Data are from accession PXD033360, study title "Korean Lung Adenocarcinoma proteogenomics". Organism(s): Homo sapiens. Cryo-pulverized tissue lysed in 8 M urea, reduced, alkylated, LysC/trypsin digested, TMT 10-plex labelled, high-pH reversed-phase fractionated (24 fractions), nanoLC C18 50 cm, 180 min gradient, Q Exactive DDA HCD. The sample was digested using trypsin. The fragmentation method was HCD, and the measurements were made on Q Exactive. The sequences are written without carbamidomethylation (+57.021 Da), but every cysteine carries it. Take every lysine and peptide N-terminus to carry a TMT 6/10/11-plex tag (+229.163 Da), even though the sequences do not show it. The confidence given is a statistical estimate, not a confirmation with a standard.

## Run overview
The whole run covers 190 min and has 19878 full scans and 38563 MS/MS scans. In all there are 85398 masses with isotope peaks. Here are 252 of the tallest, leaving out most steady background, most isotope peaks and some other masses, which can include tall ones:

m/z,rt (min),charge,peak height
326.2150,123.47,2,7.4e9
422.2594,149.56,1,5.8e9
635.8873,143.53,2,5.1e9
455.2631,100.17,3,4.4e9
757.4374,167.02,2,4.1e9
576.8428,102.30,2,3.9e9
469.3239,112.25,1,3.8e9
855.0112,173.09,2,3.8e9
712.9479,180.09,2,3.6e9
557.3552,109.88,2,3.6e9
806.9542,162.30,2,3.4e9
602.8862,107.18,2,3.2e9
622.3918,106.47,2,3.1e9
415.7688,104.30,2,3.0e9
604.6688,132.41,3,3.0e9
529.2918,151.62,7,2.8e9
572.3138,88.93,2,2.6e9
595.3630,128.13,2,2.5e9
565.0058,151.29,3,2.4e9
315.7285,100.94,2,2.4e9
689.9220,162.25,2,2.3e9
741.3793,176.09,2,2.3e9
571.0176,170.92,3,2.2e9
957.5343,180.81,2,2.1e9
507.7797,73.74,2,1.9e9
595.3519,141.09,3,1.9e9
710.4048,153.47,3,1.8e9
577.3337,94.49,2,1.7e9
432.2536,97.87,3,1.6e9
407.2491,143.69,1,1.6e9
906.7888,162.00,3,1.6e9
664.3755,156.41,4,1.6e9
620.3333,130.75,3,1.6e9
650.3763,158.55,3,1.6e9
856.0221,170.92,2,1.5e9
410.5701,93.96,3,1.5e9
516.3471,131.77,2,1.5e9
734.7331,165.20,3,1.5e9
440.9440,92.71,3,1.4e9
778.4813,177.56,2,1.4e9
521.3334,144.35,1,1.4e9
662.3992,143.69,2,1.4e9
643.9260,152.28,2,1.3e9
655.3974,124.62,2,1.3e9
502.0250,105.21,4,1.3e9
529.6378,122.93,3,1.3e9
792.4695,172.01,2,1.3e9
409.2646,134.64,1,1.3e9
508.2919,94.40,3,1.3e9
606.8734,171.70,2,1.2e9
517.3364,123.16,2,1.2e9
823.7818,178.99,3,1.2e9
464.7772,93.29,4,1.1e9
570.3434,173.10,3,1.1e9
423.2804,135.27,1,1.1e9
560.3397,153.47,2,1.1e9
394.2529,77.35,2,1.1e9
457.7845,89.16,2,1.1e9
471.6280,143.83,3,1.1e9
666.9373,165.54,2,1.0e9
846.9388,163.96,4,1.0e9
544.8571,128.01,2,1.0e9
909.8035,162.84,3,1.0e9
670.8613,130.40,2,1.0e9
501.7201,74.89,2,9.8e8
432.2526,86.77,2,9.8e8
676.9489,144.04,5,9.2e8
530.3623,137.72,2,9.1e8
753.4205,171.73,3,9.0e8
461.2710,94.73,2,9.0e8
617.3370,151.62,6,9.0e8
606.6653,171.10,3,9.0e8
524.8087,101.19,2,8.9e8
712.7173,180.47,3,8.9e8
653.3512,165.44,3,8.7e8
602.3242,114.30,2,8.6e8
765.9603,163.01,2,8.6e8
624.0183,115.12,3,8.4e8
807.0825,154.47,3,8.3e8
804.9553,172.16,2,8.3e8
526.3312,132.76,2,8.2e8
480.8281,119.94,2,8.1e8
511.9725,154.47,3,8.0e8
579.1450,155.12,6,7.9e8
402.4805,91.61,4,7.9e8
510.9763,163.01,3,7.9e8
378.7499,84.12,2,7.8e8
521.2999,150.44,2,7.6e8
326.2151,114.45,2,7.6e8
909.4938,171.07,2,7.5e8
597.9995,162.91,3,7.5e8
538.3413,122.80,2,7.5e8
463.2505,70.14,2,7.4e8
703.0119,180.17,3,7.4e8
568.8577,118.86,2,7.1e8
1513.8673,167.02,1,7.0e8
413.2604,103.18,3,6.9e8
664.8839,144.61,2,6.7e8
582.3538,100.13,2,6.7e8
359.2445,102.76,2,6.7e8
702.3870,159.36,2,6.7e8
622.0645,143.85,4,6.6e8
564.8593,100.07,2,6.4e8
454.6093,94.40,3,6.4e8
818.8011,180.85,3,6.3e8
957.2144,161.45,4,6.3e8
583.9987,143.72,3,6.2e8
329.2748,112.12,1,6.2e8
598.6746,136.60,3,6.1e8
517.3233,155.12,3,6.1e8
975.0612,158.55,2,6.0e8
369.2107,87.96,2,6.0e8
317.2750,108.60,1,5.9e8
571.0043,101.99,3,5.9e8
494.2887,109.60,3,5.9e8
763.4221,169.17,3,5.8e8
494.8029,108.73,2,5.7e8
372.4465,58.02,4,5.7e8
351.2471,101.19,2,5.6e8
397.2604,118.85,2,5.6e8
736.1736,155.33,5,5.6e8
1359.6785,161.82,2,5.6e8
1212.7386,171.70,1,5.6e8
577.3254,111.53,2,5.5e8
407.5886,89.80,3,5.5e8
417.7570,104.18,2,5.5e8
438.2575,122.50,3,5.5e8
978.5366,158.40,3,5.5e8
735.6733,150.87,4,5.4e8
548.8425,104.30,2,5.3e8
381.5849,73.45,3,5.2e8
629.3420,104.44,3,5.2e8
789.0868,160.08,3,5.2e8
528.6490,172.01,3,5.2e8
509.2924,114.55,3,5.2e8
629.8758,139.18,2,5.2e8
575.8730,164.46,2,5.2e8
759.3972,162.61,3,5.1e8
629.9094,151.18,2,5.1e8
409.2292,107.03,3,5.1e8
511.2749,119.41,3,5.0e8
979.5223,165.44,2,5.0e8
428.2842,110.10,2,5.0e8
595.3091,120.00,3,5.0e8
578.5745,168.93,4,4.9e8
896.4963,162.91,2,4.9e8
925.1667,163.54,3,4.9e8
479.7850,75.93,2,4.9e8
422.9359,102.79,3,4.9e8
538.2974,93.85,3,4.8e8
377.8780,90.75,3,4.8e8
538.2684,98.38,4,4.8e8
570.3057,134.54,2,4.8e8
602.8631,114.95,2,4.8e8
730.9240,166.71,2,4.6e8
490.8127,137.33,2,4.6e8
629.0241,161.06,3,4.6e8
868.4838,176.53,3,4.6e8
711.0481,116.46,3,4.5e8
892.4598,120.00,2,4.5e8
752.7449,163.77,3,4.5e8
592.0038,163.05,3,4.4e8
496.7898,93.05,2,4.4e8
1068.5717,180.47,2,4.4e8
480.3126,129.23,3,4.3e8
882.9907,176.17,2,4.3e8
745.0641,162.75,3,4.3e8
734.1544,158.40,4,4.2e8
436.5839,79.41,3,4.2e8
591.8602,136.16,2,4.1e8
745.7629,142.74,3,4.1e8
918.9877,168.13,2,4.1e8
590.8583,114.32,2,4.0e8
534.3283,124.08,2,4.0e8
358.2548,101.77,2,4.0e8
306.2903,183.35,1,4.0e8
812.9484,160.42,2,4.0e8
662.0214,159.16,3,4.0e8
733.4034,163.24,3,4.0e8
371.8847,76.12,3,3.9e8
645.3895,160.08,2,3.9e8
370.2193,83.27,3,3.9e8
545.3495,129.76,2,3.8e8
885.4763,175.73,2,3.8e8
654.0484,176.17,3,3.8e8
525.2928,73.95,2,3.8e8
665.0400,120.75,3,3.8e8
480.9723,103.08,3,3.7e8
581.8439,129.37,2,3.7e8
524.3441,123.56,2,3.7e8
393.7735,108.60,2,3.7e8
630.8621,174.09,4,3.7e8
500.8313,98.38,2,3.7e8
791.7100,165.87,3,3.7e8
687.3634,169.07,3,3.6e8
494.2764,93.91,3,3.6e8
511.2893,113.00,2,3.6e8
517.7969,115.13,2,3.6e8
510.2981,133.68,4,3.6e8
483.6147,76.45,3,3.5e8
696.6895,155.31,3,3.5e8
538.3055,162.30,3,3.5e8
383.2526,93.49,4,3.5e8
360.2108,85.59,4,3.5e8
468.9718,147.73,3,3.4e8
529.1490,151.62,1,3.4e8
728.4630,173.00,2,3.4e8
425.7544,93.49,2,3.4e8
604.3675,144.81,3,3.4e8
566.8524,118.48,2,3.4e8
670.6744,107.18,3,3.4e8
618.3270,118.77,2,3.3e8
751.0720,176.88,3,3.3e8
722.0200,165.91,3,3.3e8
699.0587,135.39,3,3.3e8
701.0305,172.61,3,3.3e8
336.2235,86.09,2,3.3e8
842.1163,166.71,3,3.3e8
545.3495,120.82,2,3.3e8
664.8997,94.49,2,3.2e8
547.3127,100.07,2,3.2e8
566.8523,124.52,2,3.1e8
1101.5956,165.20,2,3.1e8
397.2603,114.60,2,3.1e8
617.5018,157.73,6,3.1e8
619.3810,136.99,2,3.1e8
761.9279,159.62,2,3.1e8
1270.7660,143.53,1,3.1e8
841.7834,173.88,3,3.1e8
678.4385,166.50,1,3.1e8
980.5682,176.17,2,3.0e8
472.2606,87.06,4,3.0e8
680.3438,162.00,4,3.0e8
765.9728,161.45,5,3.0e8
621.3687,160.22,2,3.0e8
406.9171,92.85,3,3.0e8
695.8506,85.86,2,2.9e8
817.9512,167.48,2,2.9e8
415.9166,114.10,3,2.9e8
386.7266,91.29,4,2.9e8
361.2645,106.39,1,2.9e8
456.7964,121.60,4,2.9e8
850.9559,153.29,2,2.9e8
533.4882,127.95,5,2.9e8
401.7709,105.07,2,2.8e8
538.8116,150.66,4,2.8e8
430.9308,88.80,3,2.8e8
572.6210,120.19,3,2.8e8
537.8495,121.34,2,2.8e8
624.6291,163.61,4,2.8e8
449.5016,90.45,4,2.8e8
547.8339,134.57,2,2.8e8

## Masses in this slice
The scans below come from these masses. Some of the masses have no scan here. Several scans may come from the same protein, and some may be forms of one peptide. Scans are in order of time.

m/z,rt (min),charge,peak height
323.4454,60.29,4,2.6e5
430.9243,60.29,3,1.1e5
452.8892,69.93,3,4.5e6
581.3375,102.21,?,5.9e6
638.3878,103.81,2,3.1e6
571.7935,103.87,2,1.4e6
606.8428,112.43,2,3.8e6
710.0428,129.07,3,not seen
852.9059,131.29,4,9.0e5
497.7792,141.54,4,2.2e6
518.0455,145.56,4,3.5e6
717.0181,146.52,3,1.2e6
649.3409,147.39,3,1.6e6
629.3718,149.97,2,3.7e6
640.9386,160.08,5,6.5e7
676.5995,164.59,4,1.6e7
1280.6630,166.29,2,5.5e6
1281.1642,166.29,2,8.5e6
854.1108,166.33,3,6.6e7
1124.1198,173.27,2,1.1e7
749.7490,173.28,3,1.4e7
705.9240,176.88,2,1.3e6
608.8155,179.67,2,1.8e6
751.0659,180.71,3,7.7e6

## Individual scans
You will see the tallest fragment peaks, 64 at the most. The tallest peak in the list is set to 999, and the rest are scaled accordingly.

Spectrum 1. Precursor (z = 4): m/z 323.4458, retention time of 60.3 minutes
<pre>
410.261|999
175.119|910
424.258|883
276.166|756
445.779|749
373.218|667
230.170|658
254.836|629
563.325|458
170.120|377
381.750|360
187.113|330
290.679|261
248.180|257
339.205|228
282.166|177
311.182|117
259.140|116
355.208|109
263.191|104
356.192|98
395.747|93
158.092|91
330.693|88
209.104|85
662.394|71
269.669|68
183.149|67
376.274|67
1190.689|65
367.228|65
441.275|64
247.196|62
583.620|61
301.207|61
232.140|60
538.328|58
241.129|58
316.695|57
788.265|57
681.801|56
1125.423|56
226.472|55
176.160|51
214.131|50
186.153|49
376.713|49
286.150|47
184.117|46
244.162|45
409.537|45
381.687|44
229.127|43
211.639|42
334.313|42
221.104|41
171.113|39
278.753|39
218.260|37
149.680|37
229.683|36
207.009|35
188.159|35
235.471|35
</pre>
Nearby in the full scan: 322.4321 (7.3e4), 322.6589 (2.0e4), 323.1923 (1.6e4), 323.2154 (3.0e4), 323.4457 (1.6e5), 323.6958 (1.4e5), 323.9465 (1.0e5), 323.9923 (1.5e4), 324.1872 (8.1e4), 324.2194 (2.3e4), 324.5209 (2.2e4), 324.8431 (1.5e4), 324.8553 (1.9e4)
Putative peptide: HGRPLGAPTR (confident, 98%)
Assigned peaks:
y1	175.119
y2	276.166
y3	373.218
y3^2	187.113
b1	367.228
b1^2	184.117
b3^2	290.679
b4^2	339.205
b4^3	226.472
b5^2	395.747
y1-NH3	158.092
y2-NH3	259.140
y3-H2O	355.208
y3-NH3	356.192
b3-NH3	563.325
b3-NH3^2	282.166
b4-NH3^2	330.693
internal-LG	171.113
internal-GR	214.131
internal-GRP	311.182
cleaved tag	230.170

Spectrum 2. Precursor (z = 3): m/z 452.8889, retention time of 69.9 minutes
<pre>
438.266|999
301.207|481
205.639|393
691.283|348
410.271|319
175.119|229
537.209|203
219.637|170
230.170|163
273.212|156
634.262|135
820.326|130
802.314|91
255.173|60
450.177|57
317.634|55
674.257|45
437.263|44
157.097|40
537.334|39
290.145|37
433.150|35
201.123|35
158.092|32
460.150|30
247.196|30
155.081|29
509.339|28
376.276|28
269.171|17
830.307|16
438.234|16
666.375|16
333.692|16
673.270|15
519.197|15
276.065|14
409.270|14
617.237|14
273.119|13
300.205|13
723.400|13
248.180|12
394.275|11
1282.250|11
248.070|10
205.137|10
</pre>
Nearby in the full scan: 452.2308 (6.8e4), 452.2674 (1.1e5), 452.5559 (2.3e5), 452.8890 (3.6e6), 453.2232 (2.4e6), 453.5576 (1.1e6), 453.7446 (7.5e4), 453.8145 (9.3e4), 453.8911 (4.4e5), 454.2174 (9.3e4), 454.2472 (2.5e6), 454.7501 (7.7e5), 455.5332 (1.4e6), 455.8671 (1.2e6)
Putative peptide: AHVEGPSCDR (confident, 99%)
Assigned peaks:
y1	175.119
y2	290.145
y3	450.177
y4	537.209
y5	634.262
y5^2	317.634
y6	691.283
y7	820.326
b1	301.207
b2	438.266
b2^2	219.637
b3	537.334
b3^2	269.171
b4	666.375
b4^2	333.692
b5	723.400
y1-NH3	158.092
y2-NH3	273.119
y3-NH3	433.150
y4-H2O	519.197
y5-NH3	617.237
y6-H2O	673.270
y6-NH3	674.257
y7-H2O	802.314
a1	273.212
a2	410.271
a3	509.339
internal-GP	155.081
internal-SC	248.070
internal-CD	276.065
internal-PSCD	460.150
cleaved tag	230.170

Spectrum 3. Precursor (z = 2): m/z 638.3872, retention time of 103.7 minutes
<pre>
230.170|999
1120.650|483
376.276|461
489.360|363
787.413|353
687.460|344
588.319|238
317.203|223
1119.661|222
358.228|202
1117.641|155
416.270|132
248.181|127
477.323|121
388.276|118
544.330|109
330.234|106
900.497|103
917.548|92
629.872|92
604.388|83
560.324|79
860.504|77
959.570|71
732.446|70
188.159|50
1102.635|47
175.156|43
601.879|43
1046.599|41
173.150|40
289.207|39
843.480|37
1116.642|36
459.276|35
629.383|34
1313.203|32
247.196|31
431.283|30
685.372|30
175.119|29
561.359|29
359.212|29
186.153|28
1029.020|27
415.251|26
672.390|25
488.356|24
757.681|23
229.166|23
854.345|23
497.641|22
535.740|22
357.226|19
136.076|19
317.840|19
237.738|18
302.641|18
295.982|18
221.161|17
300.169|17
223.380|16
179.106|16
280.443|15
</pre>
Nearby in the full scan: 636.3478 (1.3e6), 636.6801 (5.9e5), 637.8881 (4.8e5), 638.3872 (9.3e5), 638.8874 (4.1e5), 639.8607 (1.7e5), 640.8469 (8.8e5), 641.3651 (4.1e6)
Putative peptide: SVQQDIK (confident, 99%)
Assigned peaks:
y1	376.276
y2	489.360
y3	604.388
y4	732.446
y5	860.504
y6	959.570
b1	317.203
b2	416.270
b3	544.330
b4	672.390
b5	787.413
b6	900.497
y5-NH3	843.480
a1	289.207
a2	388.276
precursor-H2O^2	629.383
precursor-NH3^2	629.872
cleaved tag	230.170

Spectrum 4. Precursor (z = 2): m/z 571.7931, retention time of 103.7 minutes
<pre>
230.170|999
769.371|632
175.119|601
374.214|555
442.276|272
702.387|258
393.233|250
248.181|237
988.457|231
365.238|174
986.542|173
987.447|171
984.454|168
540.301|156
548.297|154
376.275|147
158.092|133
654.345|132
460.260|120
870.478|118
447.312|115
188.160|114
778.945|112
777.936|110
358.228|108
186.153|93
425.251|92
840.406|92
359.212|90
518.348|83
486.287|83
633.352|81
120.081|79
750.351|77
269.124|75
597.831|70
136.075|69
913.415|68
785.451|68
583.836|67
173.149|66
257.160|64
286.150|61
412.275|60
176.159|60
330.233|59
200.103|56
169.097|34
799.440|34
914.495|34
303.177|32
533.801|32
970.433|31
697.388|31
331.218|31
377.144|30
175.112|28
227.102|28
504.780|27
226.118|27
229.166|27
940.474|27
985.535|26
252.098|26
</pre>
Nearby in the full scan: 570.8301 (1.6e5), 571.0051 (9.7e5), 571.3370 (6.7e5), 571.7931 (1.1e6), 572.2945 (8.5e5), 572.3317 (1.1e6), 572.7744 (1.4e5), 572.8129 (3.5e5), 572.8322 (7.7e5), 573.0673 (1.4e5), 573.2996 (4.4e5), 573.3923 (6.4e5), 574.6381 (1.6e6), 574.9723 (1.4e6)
Putative peptide: YFNDAQR (confident, 99%)
Assigned peaks:
y1	175.119
y2	303.177
y3	374.214
y6	750.351
b1	393.233
b2	540.301
b3	654.345
b4	769.371
b5	840.406
y1-NH3	158.092
y2-NH3	286.150
a1	365.238
internal-FND	377.144
immonium F	120.081
immonium Y	136.075
cleaved tag	230.170

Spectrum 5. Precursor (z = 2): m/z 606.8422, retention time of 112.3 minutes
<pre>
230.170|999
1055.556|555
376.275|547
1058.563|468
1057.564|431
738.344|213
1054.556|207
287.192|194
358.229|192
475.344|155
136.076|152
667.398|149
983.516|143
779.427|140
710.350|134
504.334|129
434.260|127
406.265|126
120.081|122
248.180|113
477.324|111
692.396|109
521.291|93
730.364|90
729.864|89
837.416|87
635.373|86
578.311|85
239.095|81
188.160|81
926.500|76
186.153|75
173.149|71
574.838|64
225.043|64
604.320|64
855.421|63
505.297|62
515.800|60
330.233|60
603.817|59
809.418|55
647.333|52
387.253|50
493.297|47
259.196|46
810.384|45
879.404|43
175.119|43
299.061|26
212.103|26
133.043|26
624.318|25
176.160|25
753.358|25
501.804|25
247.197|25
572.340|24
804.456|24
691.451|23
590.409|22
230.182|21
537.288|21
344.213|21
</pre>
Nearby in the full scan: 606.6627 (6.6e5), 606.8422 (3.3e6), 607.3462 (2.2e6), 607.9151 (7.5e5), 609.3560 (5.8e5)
Putative peptide: GFSGCVK (confident, 99%)
Assigned peaks:
y1	376.275
y2	475.344
y3	635.373
y4	692.396
y5	779.427
y6	926.500
b1	287.192
b2	434.260
b3	521.291
b4	578.311
b5	738.344
b6	837.416
a1	259.196
a2	406.265
a3	493.297
a5	710.350
a6	809.418
immonium F	120.081
immonium C(cam)	133.043
cleaved tag	230.170

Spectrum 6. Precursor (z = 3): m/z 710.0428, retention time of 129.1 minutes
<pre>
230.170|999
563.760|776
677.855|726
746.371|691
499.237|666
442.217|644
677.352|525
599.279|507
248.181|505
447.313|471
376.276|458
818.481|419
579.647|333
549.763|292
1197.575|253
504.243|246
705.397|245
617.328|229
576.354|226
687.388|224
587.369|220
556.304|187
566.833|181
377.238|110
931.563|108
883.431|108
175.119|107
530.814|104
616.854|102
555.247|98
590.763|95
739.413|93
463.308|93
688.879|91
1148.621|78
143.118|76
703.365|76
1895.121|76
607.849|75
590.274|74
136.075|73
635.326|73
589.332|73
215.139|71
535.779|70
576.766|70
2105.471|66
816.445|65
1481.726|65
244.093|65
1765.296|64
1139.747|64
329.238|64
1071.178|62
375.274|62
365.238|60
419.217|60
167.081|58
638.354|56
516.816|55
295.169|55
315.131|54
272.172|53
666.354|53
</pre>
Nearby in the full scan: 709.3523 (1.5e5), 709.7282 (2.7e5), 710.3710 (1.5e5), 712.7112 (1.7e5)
Putative peptide: NCIEHNEALLEEAK (confident, 99%)
Assigned peaks:
y1	376.276
y2	447.313
y3	576.354
y4	705.397
y5	818.481
y6	931.563
b2	504.243
b3	617.328
b4	746.371
b5	883.431
b5^2	442.217
b6^2	499.237
b7^2	563.760
b8^2	599.279
y4-H2O	687.388
b7-NH3^2	555.247
b8-H2O^2	590.274
b8-NH3^2	590.763
a3	589.332
internal-NE	244.093
internal-NEA	315.131
cleaved tag	230.170

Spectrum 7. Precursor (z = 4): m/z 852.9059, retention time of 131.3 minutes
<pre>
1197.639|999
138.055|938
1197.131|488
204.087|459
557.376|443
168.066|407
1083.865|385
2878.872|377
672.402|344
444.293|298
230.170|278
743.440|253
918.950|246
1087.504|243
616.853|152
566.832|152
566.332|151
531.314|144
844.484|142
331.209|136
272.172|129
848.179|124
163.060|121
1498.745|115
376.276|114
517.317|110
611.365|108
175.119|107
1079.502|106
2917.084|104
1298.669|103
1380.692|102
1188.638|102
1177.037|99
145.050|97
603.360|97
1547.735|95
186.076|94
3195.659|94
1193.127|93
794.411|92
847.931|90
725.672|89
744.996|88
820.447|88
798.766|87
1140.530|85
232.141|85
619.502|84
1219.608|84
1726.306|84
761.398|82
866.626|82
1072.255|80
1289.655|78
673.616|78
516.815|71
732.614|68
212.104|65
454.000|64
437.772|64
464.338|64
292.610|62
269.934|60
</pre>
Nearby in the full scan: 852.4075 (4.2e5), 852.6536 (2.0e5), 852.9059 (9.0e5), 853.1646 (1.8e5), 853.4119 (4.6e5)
Putative peptide: RLN[+1216.4229]TTGVSAGCTADLLVGR isolated at M+2 (probable, 90%)
Assigned peaks:
y1	175.119
y2	232.141
y3	331.209
y4	444.293
y5	557.376
y6	672.402
y7	743.440
y8	844.484
y12	1219.608
HexNAc fragment	138.055
HexNAc-2H2O	168.066
HexNAc-H2O	186.076
HexNAc	204.087
Y1^2	1197.131
Y2^2	1298.669
cleaved tag	230.170
Y1^2 iso1	1197.639

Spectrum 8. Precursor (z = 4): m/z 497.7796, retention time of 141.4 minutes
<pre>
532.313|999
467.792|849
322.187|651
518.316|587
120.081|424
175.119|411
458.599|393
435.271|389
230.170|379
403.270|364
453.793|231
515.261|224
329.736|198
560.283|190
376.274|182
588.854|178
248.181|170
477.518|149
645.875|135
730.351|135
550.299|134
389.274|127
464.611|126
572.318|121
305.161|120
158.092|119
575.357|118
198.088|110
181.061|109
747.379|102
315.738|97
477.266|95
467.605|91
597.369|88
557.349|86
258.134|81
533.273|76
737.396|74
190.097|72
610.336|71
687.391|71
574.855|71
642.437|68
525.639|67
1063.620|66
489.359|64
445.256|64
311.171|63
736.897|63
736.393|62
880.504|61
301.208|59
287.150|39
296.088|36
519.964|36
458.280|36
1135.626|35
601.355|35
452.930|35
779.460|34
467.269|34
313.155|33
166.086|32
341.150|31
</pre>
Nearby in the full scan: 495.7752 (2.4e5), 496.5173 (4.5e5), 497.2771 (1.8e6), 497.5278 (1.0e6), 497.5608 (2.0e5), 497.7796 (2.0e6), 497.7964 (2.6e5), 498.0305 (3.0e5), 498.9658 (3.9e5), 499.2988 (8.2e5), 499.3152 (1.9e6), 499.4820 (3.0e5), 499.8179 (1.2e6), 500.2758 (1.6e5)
Putative peptide: AKFEELNM[+15.9949]DLFR isolated at M+1 (probable, 90%)
Assigned peaks:
y1	175.119
y2	322.187
y3	435.271
y4	550.299
b1	301.208
b2^2	329.736
b3^2	403.270
b4^2	467.792
b5	1063.620
b5^2	532.313
b6^2	588.854
b7^2	645.875
y1-NH3	158.092
y2-NH3	305.161
y4-NH3	533.273
y6-CH4SO	747.379
immonium F	120.081
cleaved tag	230.170

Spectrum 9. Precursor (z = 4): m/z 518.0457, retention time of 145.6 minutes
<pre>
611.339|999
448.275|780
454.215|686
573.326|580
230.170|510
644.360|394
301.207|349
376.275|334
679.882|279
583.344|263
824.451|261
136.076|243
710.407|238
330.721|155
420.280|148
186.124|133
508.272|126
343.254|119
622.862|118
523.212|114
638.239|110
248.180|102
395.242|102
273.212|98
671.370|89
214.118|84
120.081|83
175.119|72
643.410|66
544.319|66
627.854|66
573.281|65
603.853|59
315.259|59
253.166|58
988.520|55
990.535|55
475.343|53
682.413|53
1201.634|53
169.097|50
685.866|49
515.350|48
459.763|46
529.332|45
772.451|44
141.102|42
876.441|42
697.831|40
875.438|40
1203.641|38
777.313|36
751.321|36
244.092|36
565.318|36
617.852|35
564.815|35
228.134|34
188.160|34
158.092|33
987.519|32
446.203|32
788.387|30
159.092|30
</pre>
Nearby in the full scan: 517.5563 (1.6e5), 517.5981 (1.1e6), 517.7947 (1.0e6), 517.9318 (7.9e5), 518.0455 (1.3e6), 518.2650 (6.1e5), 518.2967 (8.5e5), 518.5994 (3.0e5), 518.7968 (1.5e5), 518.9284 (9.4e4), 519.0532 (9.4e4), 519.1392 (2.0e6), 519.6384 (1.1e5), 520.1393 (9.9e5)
Putative peptide: AFYVNVLNEEQRK isolated at M+1 (confident, 99%)
Assigned peaks:
y1	376.275
y3^2	330.721
y4^2	395.242
y5^2	459.763
y7^2	573.326
y8^2	622.862
y9^2	679.882
b1	301.207
b2	448.275
b3	611.339
b4	710.407
b5	824.451
y2-NH3	515.350
y3-NH3	643.410
y4-NH3	772.451
y6-NH3^2	508.272
y7-NH3^2	564.815
y9-NH3^2	671.370
a1	273.212
a2	420.280
a3	583.344
a4	682.413
internal-VN-CO	186.124
internal-VN	214.118
internal-LN	228.134
internal-NE	244.092
immonium F	120.081
immonium Y	136.076
cleaved tag	230.170
y7-NH3^2 iso1	565.318

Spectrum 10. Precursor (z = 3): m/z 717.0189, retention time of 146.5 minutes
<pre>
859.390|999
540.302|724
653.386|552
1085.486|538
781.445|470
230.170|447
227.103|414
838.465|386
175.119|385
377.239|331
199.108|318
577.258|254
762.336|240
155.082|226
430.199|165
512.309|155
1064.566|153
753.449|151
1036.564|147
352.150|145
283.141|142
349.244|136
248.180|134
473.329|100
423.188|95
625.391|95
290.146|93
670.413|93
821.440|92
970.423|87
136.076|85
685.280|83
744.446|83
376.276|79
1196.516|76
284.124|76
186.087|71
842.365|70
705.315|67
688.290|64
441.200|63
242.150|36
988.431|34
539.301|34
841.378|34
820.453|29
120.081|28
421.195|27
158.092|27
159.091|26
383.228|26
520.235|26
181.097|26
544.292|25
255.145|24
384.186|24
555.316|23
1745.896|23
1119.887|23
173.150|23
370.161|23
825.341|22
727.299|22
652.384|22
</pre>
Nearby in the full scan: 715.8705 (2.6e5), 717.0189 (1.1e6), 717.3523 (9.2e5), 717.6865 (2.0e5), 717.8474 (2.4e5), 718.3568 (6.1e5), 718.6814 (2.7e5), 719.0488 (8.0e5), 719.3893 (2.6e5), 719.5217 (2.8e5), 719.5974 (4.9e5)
Putative peptide: FYLQGPEPEPGQGTEDR (confident, 99%)
Assigned peaks:
y1	175.119
y2	290.146
y4	520.235
y5	577.258
y6	705.315
y7	762.336
y8	859.390
y8^2	430.199
y9	988.431
y10	1085.486
b1	377.239
b2	540.302
b3	653.386
b4	781.445
b5	838.465
b7	1064.566
y1-NH3	158.092
y6-NH3	688.290
y8-H2O	841.378
y8-NH3	842.365
y8-H2O^2	421.195
y9-H2O	970.423
y11-H2O	1196.516
b5-H2O	820.453
b5-NH3	821.440
a1	349.244
a2	512.309
a3	625.391
a4	753.449
a7	1036.564
internal-GP	155.082
internal-QG	186.087
internal-PE-CO	199.108
internal-PE	227.103
internal-LQ	242.150
internal-QGP	283.141
internal-GPE	284.124
immonium F	120.081
immonium Y	136.076
cleaved tag	230.170

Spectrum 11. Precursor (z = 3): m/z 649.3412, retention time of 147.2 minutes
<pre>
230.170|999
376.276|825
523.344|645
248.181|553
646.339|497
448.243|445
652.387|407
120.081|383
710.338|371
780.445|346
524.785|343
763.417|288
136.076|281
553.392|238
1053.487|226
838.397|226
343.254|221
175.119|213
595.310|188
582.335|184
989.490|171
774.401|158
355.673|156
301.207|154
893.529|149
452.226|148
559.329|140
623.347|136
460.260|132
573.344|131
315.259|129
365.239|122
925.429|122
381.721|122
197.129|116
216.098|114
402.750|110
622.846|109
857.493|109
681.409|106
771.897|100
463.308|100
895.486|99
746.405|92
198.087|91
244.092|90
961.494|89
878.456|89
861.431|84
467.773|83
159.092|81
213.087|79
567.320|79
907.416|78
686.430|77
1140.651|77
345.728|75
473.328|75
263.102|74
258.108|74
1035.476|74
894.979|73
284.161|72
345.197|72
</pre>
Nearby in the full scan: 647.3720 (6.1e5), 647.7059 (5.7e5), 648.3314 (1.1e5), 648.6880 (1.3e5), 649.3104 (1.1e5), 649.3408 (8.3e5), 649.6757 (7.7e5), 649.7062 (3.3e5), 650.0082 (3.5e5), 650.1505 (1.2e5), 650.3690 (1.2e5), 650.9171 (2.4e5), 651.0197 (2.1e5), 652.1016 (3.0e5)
Putative peptide: AM[+15.9949]FDQSQIQEFK (confident, 99%)
Assigned peaks:
y1	376.276
y2	523.344
y3	652.387
y4	780.445
y5	893.529
b1	301.207
b2	448.243
b3	595.310
b4	710.338
b5	838.397
b6	925.429
b7	1053.487
y4-NH3	763.417
y4-H2O^2	381.721
b4-CH4SO	646.339
b5-CH4SO	774.401
b6-CH4SO	861.431
b6-H2O	907.416
b7-CH4SO	989.490
b7-H2O	1035.476
a3	567.320
internal-QS-H2O	198.087
internal-QS	216.098
internal-DQ	244.092
internal-QE	258.108
internal-FD	263.102
immonium F	120.081
cleaved tag	230.170

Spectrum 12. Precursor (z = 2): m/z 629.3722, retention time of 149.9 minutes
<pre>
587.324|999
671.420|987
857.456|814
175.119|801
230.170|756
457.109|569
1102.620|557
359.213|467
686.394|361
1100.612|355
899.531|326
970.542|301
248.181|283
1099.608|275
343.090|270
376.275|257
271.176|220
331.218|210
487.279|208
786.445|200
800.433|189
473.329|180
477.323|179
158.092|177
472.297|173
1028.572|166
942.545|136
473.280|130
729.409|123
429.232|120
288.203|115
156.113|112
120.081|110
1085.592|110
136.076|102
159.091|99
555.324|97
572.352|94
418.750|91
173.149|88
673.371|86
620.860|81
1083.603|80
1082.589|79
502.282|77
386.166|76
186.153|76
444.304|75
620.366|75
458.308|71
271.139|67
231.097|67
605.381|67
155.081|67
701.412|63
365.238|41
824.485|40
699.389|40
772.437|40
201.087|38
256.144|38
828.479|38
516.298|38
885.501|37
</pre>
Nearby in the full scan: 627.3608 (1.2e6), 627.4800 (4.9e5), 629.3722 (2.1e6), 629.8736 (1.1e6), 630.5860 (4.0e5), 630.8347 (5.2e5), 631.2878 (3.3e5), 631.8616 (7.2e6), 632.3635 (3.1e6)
Putative peptide: EIDVNGILR (confident, 99%)
Assigned peaks:
y1	175.119
y2	288.203
y4	458.308
y5	572.352
y6	671.420
y7	786.445
y8	899.531
b1	359.213
b2	472.297
b3	587.324
b4	686.394
b5	800.433
b6	857.456
b7	970.542
y1-NH3	158.092
y2-NH3	271.176
y5-NH3	555.324
a1	331.218
a2	444.304
a5	772.437
a7	942.545
precursor-H2O^2	620.366
precursor-NH3^2	620.860
internal-VNG	271.139
internal-DVNG	386.166
cleaved tag	230.170

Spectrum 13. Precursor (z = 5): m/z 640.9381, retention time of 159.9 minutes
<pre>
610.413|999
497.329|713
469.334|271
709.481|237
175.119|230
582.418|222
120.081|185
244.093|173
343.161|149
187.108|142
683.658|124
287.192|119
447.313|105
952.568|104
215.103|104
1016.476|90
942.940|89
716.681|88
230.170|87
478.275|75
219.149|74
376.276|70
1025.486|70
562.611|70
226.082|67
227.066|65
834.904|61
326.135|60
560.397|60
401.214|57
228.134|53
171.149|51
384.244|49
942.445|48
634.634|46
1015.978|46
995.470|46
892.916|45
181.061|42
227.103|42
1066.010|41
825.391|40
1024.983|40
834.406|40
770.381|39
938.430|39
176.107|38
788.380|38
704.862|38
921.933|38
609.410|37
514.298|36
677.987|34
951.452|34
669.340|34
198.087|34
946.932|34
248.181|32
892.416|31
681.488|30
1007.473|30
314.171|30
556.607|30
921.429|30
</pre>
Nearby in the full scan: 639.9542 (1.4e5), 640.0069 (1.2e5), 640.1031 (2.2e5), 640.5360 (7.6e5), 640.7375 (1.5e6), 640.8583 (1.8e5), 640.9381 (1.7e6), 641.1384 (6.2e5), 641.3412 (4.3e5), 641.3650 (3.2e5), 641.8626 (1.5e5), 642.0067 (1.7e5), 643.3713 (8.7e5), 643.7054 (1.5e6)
Putative peptide: GPLLVQDVVFTDEMAHFDRERIPER isolated at M+2 (confident, 99%)
Assigned peaks:
y1	175.119
y3	401.214
y4	514.298
y7^2	478.275
y13^3	562.611
y15^2	951.452
y15^3	634.634
y16^2	1024.983
y16^3	683.658
y17^3	716.681
b1	287.192
b2	384.244
b3	497.329
b4	610.413
b5	709.481
b7	952.568
y10-NH3^2	669.340
y11-NH3^2	704.862
y12-NH3^2	770.381
y13-H2O^2	834.406
y13-NH3^2	834.904
y14-NH3^2	892.416
y15-H2O^2	942.445
y15-NH3^2	942.940
y16-H2O^2	1015.978
y16-NH3^2	1016.476
y17-NH3^2	1066.010
a3	469.334
a4	582.418
a5	681.488
internal-DV-CO	187.108
internal-DV	215.103
internal-PE	227.103
internal-VQ	228.134
internal-QD	244.093
internal-DVV	314.171
internal-VQD	343.161
immonium F	120.081
cleaved tag	230.170
y14-NH3^2 iso1	892.916
y16^2 iso1	1025.486

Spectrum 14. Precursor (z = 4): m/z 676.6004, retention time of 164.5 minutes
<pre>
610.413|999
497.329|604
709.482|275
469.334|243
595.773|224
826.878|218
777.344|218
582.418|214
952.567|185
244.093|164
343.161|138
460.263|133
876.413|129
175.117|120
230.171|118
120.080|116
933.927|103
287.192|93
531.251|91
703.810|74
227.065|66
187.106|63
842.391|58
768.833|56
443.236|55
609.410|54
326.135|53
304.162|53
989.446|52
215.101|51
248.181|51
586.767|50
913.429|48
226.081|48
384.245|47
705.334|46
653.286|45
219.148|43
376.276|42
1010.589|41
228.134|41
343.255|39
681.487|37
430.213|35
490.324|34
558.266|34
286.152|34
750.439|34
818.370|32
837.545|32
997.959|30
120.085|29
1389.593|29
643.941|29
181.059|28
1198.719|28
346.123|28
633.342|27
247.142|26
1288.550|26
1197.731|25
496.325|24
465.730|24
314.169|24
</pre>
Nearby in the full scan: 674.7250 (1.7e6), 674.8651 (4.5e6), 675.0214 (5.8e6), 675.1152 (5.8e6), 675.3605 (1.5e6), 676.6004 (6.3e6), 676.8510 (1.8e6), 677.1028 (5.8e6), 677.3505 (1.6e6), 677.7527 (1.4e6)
Putative peptide: GPLLVQDVVFTDEMAHFDRER (confident, 99%)
Assigned peaks:
y1	175.117
y2	304.162
y3	460.263
y6^2	430.213
y7^2	465.730
y8^2	531.251
y9^2	595.773
y10^2	653.286
y11^2	703.810
y12^2	777.344
y13^2	826.878
y14^2	876.413
y15^2	933.927
y16^2	997.959
b1	287.192
b2	384.245
b3	497.329
b4	610.413
b5	709.482
b6	837.545
b7	952.567
y2-H2O	286.152
y3-NH3	443.236
y4-NH3	558.266
y5-NH3	705.334
y6-NH3	842.391
y7-NH3	913.429
y9-H2O^2	586.767
y10-NH3	1288.550
y11-NH3	1389.593
y12-NH3^2	768.833
y13-NH3^2	818.370
y16-NH3^2	989.446
a3	469.334
a4	582.418
a5	681.487
internal-DV-CO	187.106
internal-DV	215.101
internal-VF-CO	219.148
internal-VQ	228.134
internal-QD	244.093
internal-VF	247.142
internal-DVV	314.169
internal-VQD	343.161
internal-TDE	346.123
immonium F	120.080
cleaved tag	230.171

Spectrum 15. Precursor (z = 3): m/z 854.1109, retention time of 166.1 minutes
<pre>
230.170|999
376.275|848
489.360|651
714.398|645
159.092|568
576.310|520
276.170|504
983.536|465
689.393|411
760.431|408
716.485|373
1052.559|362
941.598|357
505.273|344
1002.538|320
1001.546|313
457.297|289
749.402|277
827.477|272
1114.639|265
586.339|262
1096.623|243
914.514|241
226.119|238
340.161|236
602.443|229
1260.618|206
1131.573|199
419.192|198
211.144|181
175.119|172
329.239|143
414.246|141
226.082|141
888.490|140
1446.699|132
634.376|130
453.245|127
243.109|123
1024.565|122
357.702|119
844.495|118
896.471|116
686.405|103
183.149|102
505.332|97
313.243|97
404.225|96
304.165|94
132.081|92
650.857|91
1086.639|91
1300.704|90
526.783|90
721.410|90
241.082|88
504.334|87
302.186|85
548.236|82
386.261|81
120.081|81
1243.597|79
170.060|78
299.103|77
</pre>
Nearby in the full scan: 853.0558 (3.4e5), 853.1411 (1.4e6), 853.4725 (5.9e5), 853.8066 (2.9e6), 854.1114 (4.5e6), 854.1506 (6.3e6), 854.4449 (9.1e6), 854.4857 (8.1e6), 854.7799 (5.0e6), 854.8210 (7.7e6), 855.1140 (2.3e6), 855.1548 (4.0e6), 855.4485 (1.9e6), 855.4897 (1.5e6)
Putative peptide: VQEQLSSLWEENQALATQTR (confident, 99%)
Assigned peaks:
y1	175.119
y2	276.170
y3	404.225
y4	505.273
y5	576.310
y6	689.393
y7	760.431
y8	888.490
y9	1002.538
y10	1131.573
y11	1260.618
y12	1446.699
b1	329.239
b2	457.297
b3	586.339
b4	714.398
b5	827.477
b6	914.514
b7	1001.546
b8	1114.639
b9	1300.704
y11-NH3	1243.597
b7-H2O	983.536
b8-H2O	1096.623
a4	686.405
a8	1086.639
internal-NQ	243.109
immonium W	159.092
cleaved tag	230.170

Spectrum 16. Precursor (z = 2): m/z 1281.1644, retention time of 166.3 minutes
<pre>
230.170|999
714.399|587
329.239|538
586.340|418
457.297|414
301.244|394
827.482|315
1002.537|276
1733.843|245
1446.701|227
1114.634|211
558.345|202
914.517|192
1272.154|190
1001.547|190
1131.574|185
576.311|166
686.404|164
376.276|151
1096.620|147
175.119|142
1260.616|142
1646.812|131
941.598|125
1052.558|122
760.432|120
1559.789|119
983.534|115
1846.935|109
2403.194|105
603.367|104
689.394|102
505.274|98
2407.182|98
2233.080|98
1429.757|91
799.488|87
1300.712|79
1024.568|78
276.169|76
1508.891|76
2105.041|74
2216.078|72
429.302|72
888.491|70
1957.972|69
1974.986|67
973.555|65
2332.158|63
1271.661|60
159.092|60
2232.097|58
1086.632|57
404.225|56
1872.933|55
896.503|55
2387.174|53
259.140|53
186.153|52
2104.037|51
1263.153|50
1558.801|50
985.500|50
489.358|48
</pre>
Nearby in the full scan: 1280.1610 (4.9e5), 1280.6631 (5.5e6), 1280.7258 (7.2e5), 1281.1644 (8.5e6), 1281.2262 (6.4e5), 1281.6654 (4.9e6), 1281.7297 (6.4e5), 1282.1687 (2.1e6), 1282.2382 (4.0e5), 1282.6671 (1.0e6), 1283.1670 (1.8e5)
Putative peptide: VQEQLSSLWEENQALATQTR isolated at M+1 (confident, 99%)
Assigned peaks:
y1	175.119
y2	276.169
y3	404.225
y4	505.274
y5	576.311
y6	689.394
y7	760.432
y8	888.491
y9	1002.537
y10	1131.574
y11	1260.616
y12	1446.701
y13	1559.789
y14	1646.812
y15	1733.843
y16	1846.935
y17	1974.986
y18	2104.037
y19	2232.097
b1	329.239
b2	457.297
b3	586.340
b4	714.399
b5	827.482
b6	914.517
b7	1001.547
b8	1114.634
b9	1300.712
b10	1429.757
b11	1558.801
y2-NH3	259.140
y9-NH3	985.500
y17-NH3	1957.972
b6-H2O	896.503
b7-H2O	983.534
b8-H2O	1096.620
a1	301.244
a2	429.302
a3	558.345
a4	686.404
a5	799.488
a7	973.555
a8	1086.632
precursor-H2O^2	1271.661
precursor-NH3^2	1272.154
immonium W	159.092
cleaved tag	230.170
y18 iso1	2105.041

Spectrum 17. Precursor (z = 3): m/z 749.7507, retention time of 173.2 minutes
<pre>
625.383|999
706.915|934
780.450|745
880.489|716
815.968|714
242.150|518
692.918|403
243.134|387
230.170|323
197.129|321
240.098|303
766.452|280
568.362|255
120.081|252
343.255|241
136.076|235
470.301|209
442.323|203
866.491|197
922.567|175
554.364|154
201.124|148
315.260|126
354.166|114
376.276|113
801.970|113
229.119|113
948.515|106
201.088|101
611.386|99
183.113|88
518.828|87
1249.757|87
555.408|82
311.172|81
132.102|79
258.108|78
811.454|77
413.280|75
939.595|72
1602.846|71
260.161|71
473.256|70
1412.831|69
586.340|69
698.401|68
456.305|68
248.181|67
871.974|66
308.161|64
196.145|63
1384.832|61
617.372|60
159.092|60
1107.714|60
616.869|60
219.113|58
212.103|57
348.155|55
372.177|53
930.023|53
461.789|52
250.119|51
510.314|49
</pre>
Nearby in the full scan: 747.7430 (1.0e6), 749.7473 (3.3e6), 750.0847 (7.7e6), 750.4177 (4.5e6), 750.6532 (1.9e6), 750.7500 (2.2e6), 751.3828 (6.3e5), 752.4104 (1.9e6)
Putative peptide: LVLNRNPVNYFAEVEQI (likely, 70%); LVLNRNPVNYFAEVEQL (unlikely, 25%)
The sequence fits with Ile and with Leu.
Assigned peaks, taking the likeliest candidate:
y1	132.102
y2	260.161
b1	343.255
b2	442.323
b3	555.408
b5^2	413.280
b6	939.595
b6^2	470.301
b7^2	518.828
b8^2	568.362
b9	1249.757
b9^2	625.383
b10	1412.831
b10^2	706.915
b11^2	780.450
b12^2	815.968
b13^2	880.489
b14^2	930.023
y2-H2O	242.150
y2-NH3	243.134
y3-NH3	372.177
b6-NH3	922.567
b6-NH3^2	461.789
b7-NH3^2	510.314
b9-NH3^2	616.869
b10-NH3^2	698.401
b13-NH3^2	871.974
a1	315.260
a10	1384.832
internal-PV	197.129
internal-AE	201.088
internal-EV-CO	201.124
internal-NP	212.103
internal-FA	219.113
internal-EV	229.119
internal-EQ-H2O	240.098
internal-EQ	258.108
internal-NPV	311.172
internal-FAE	348.155
immonium F	120.081
immonium Y	136.076
cleaved tag	230.170
b9-NH3^2 iso1	617.372

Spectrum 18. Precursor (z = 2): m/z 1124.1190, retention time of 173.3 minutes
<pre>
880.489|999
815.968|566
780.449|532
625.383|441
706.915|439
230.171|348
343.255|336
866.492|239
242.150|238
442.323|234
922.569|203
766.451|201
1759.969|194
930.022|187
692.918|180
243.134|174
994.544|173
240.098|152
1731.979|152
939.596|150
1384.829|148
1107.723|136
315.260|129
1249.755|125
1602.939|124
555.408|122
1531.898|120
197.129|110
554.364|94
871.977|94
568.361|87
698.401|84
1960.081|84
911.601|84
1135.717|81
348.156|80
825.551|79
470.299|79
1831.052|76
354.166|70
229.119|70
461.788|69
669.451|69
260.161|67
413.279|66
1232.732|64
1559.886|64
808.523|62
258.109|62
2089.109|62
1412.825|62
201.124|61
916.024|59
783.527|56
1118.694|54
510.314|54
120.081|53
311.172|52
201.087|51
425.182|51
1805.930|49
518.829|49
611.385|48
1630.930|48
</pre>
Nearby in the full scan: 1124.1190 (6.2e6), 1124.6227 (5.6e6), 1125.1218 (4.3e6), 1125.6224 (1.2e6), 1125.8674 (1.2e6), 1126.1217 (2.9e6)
Putative peptide: LVLNRNPVNYFAEVEQI (likely, 70%); LVLNRNPVNYFAEVEQL (unlikely, 25%)
The sequence fits with Ile and with Leu.
Assigned peaks, taking the likeliest candidate:
y2	260.161
y15	1805.930
b1	343.255
b2	442.323
b3	555.408
b4	669.451
b5	825.551
b6	939.596
b8	1135.717
b8^2	568.361
b9	1249.755
b9^2	625.383
b10	1412.825
b10^2	706.915
b11	1559.886
b11^2	780.449
b12	1630.930
b12^2	815.968
b13	1759.969
b13^2	880.489
b14^2	930.022
b15^2	994.544
y2-H2O	242.150
y2-NH3	243.134
b5-NH3	808.523
b6-NH3	922.569
b8-NH3	1118.694
b9-NH3	1232.732
b10-NH3^2	698.401
b13-NH3^2	871.977
a1	315.260
a6	911.601
a8	1107.723
a10	1384.829
a11	1531.898
a12	1602.939
a13	1731.979
internal-PV	197.129
internal-AE	201.087
internal-EV-CO	201.124
internal-EV	229.119
internal-EQ-H2O	240.098
internal-EQ	258.109
internal-NPV	311.172
internal-FAE	348.156
internal-NYF	425.182
immonium F	120.081
cleaved tag	230.171

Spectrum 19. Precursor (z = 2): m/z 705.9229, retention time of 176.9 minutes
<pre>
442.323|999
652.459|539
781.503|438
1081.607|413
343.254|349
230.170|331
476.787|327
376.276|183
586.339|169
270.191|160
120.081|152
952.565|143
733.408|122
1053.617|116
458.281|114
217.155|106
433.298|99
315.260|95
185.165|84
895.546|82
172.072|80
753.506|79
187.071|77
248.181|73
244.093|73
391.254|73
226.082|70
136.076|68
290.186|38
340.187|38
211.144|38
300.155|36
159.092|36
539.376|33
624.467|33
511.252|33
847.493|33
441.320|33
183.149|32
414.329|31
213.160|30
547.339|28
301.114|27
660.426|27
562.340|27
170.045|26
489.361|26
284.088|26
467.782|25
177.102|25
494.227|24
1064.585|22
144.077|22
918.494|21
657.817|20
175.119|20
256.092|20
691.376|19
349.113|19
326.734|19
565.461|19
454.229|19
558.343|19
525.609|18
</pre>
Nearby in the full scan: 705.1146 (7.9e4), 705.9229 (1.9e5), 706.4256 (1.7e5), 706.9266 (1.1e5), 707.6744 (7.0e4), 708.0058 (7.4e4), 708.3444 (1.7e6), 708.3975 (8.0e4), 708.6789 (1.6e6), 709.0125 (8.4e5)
Putative peptide: IVPLENGEIVV (confident, 99%)
Assigned peaks:
y2	217.155
b1	343.254
b2	442.323
b3	539.376
b4	652.459
b5	781.503
b6	895.546
b7	952.565
b8	1081.607
b8-NH3	1064.585
a1	315.260
a2	414.329
a4	624.467
a5	753.506
a8	1053.617
internal-NG-CO	144.077
internal-NG	172.072
internal-PL-CO	183.149
internal-IV-CO	185.165
internal-GE	187.071
internal-PL	211.144
internal-IV	213.160
internal-EN-H2O	226.082
internal-EN	244.093
internal-GEI	300.155
internal-ENG	301.114
internal-PLE	340.187
internal-PLEN	454.229
internal-PLENG	511.252
cleaved tag	230.170

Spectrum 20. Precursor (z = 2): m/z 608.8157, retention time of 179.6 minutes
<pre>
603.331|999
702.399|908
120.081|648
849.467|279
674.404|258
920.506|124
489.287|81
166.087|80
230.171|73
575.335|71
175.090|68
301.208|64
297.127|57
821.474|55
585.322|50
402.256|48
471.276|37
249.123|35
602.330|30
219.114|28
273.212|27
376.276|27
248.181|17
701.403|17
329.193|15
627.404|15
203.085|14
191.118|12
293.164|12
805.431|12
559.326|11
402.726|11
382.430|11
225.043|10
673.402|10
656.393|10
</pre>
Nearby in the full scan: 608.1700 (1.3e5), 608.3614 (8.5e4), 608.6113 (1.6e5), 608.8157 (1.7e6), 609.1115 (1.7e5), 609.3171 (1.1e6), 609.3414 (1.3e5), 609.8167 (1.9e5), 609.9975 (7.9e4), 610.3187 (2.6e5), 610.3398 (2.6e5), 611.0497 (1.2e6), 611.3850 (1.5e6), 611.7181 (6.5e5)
Putative peptide: ATSNVFAMF (confident, 99%)
Assigned peaks:
y1	166.087
y2	297.127
b1	301.208
b2	402.256
b3	489.287
b4	603.331
b5	702.399
b6	849.467
b7	920.506
b3-H2O	471.276
b4-H2O	585.322
a1	273.212
a4	575.335
a5	674.404
a6	821.474
internal-AM-CO	175.090
internal-FA-CO	191.118
internal-AM	203.085
internal-FA	219.114
immonium F	120.081
cleaved tag	230.171

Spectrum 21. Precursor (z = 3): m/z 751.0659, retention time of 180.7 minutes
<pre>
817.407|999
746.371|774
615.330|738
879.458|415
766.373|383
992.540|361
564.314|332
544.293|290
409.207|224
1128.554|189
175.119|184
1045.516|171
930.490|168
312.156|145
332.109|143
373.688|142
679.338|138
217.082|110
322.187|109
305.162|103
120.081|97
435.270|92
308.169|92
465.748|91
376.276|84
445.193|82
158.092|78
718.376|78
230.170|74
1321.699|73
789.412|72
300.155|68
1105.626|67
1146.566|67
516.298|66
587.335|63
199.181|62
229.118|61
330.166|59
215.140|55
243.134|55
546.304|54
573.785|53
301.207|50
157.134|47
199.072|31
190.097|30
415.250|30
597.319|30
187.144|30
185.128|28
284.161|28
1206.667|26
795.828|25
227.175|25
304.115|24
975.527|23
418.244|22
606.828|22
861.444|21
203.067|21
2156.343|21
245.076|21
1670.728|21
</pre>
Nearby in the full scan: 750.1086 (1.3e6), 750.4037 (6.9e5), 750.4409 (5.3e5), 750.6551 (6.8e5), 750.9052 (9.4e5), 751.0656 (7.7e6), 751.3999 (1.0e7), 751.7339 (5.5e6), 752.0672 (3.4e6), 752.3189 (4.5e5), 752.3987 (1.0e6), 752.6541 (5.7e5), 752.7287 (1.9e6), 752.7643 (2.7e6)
Putative peptide: ANEAMAIDTLLISDELFR (confident, 99%)
Assigned peaks:
y1	175.119
y2	322.187
y3	435.270
y4	564.314
y5	679.338
y6	766.373
y7	879.458
y8	992.540
y9	1105.626
y10	1206.667
y11	1321.699
b1	301.207
b2	415.250
b3	544.293
b4	615.330
b5	746.371
b6	817.407
b7	930.490
b8	1045.516
b9	1146.566
y1-NH3	158.092
y2-NH3	305.162
y3-NH3	418.244
y4-H2O	546.304
y7-H2O	861.444
b4-H2O	597.319
b9-H2O	1128.554
a3	516.298
a4	587.335
a5	718.376
a6	789.412
internal-AI-CO	157.134
internal-AI	185.128
internal-TL-CO	187.144
internal-DT-H2O	199.072
internal-LL-CO	199.181
internal-SD	203.067
internal-TL	215.140
internal-DT	217.082
internal-LL	227.175
internal-ID	229.118
internal-EL	243.134
internal-DE	245.076
internal-AID	300.155
internal-IDT-H2O	312.156
internal-IDT	330.166
internal-SDE	332.109
internal-ISDE	445.193
immonium F	120.081
cleaved tag	230.170

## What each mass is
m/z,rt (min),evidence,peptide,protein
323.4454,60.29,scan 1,HGRPLGAPTR,LAMA5
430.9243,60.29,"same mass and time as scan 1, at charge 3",HGRPLGAPTR,LAMA5
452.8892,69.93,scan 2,AHVEGPSCDR,LAMA5
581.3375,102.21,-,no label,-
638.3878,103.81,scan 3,SVQQDIK,HSPA5
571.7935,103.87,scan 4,YFNDAQR,HSPA5
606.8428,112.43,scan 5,GFSGCVK,LAMA5
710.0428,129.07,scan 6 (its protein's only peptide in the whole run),NCIEHNEALLEEAK,RIPK1 (rests on one peptide)
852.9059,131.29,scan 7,RLN[+1216.4229]TTGVSAGCTADLLVGR isolated at M+2,LAMA5
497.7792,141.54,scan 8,AKFEELNM[+15.9949]DLFR isolated at M+1,HSPA5
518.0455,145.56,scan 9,AFYVNVLNEEQRK isolated at M+1,CAT
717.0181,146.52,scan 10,FYLQGPEPEPGQGTEDR,LAMA5
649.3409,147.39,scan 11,AM[+15.9949]FDQSQIQEFK,MYL9 (or a close relative)
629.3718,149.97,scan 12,EIDVNGILR,HSPA5
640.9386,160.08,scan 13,GPLLVQDVVFTDEMAHFDRERIPER isolated at M+2,CAT
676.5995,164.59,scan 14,GPLLVQDVVFTDEMAHFDRER,CAT
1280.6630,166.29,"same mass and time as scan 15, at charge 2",VQEQLSSLWEENQALATQTR,LAMA5
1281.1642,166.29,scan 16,VQEQLSSLWEENQALATQTR isolated at M+1,LAMA5
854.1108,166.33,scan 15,VQEQLSSLWEENQALATQTR,LAMA5
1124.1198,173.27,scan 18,LVLNRNPVNYFAEVEQI (I or L uncertain),CAT
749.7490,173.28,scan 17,LVLNRNPVNYFAEVEQI (I or L uncertain),CAT
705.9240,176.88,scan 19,IVPLENGEIVV,LAMA5
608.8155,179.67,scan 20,ATSNVFAMF,MYL9 (or a close relative)
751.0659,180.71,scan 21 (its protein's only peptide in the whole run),ANEAMAIDTLLISDELFR,PELO (rests on one peptide)

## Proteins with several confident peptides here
- Scans 1, 2, 5, 7, 10, 15, 16 and 19: 7 peptides of Laminin subunit alpha-5 (LAMA5, O15230). These scans cover residues 222-232, 748-757, 2352-2371, 2764-2780, 3105-3123, 3486-3492 and 3497-3506 of its 3695 residues.
- Scans 3, 4, 8 and 12: 4 peptides of Endoplasmic reticulum chaperone BiP (HSPA5, P11021). These scans cover residues 107-113, 175-181, 325-336 and 502-510 of its 654 residues.
- Scans 9, 13, 14, 17 and 18: 4 peptides of Catalase (CAT, P04040). These scans cover residues 48-72, 316-332 and 445-457 of its 527 residues.
- Scans 11 and 20: 2 peptides of Myosin regulatory light polypeptide 9 (MYL9, P24844). These scans cover residues 18-35 of its 172 residues. Each could also come from a close relative.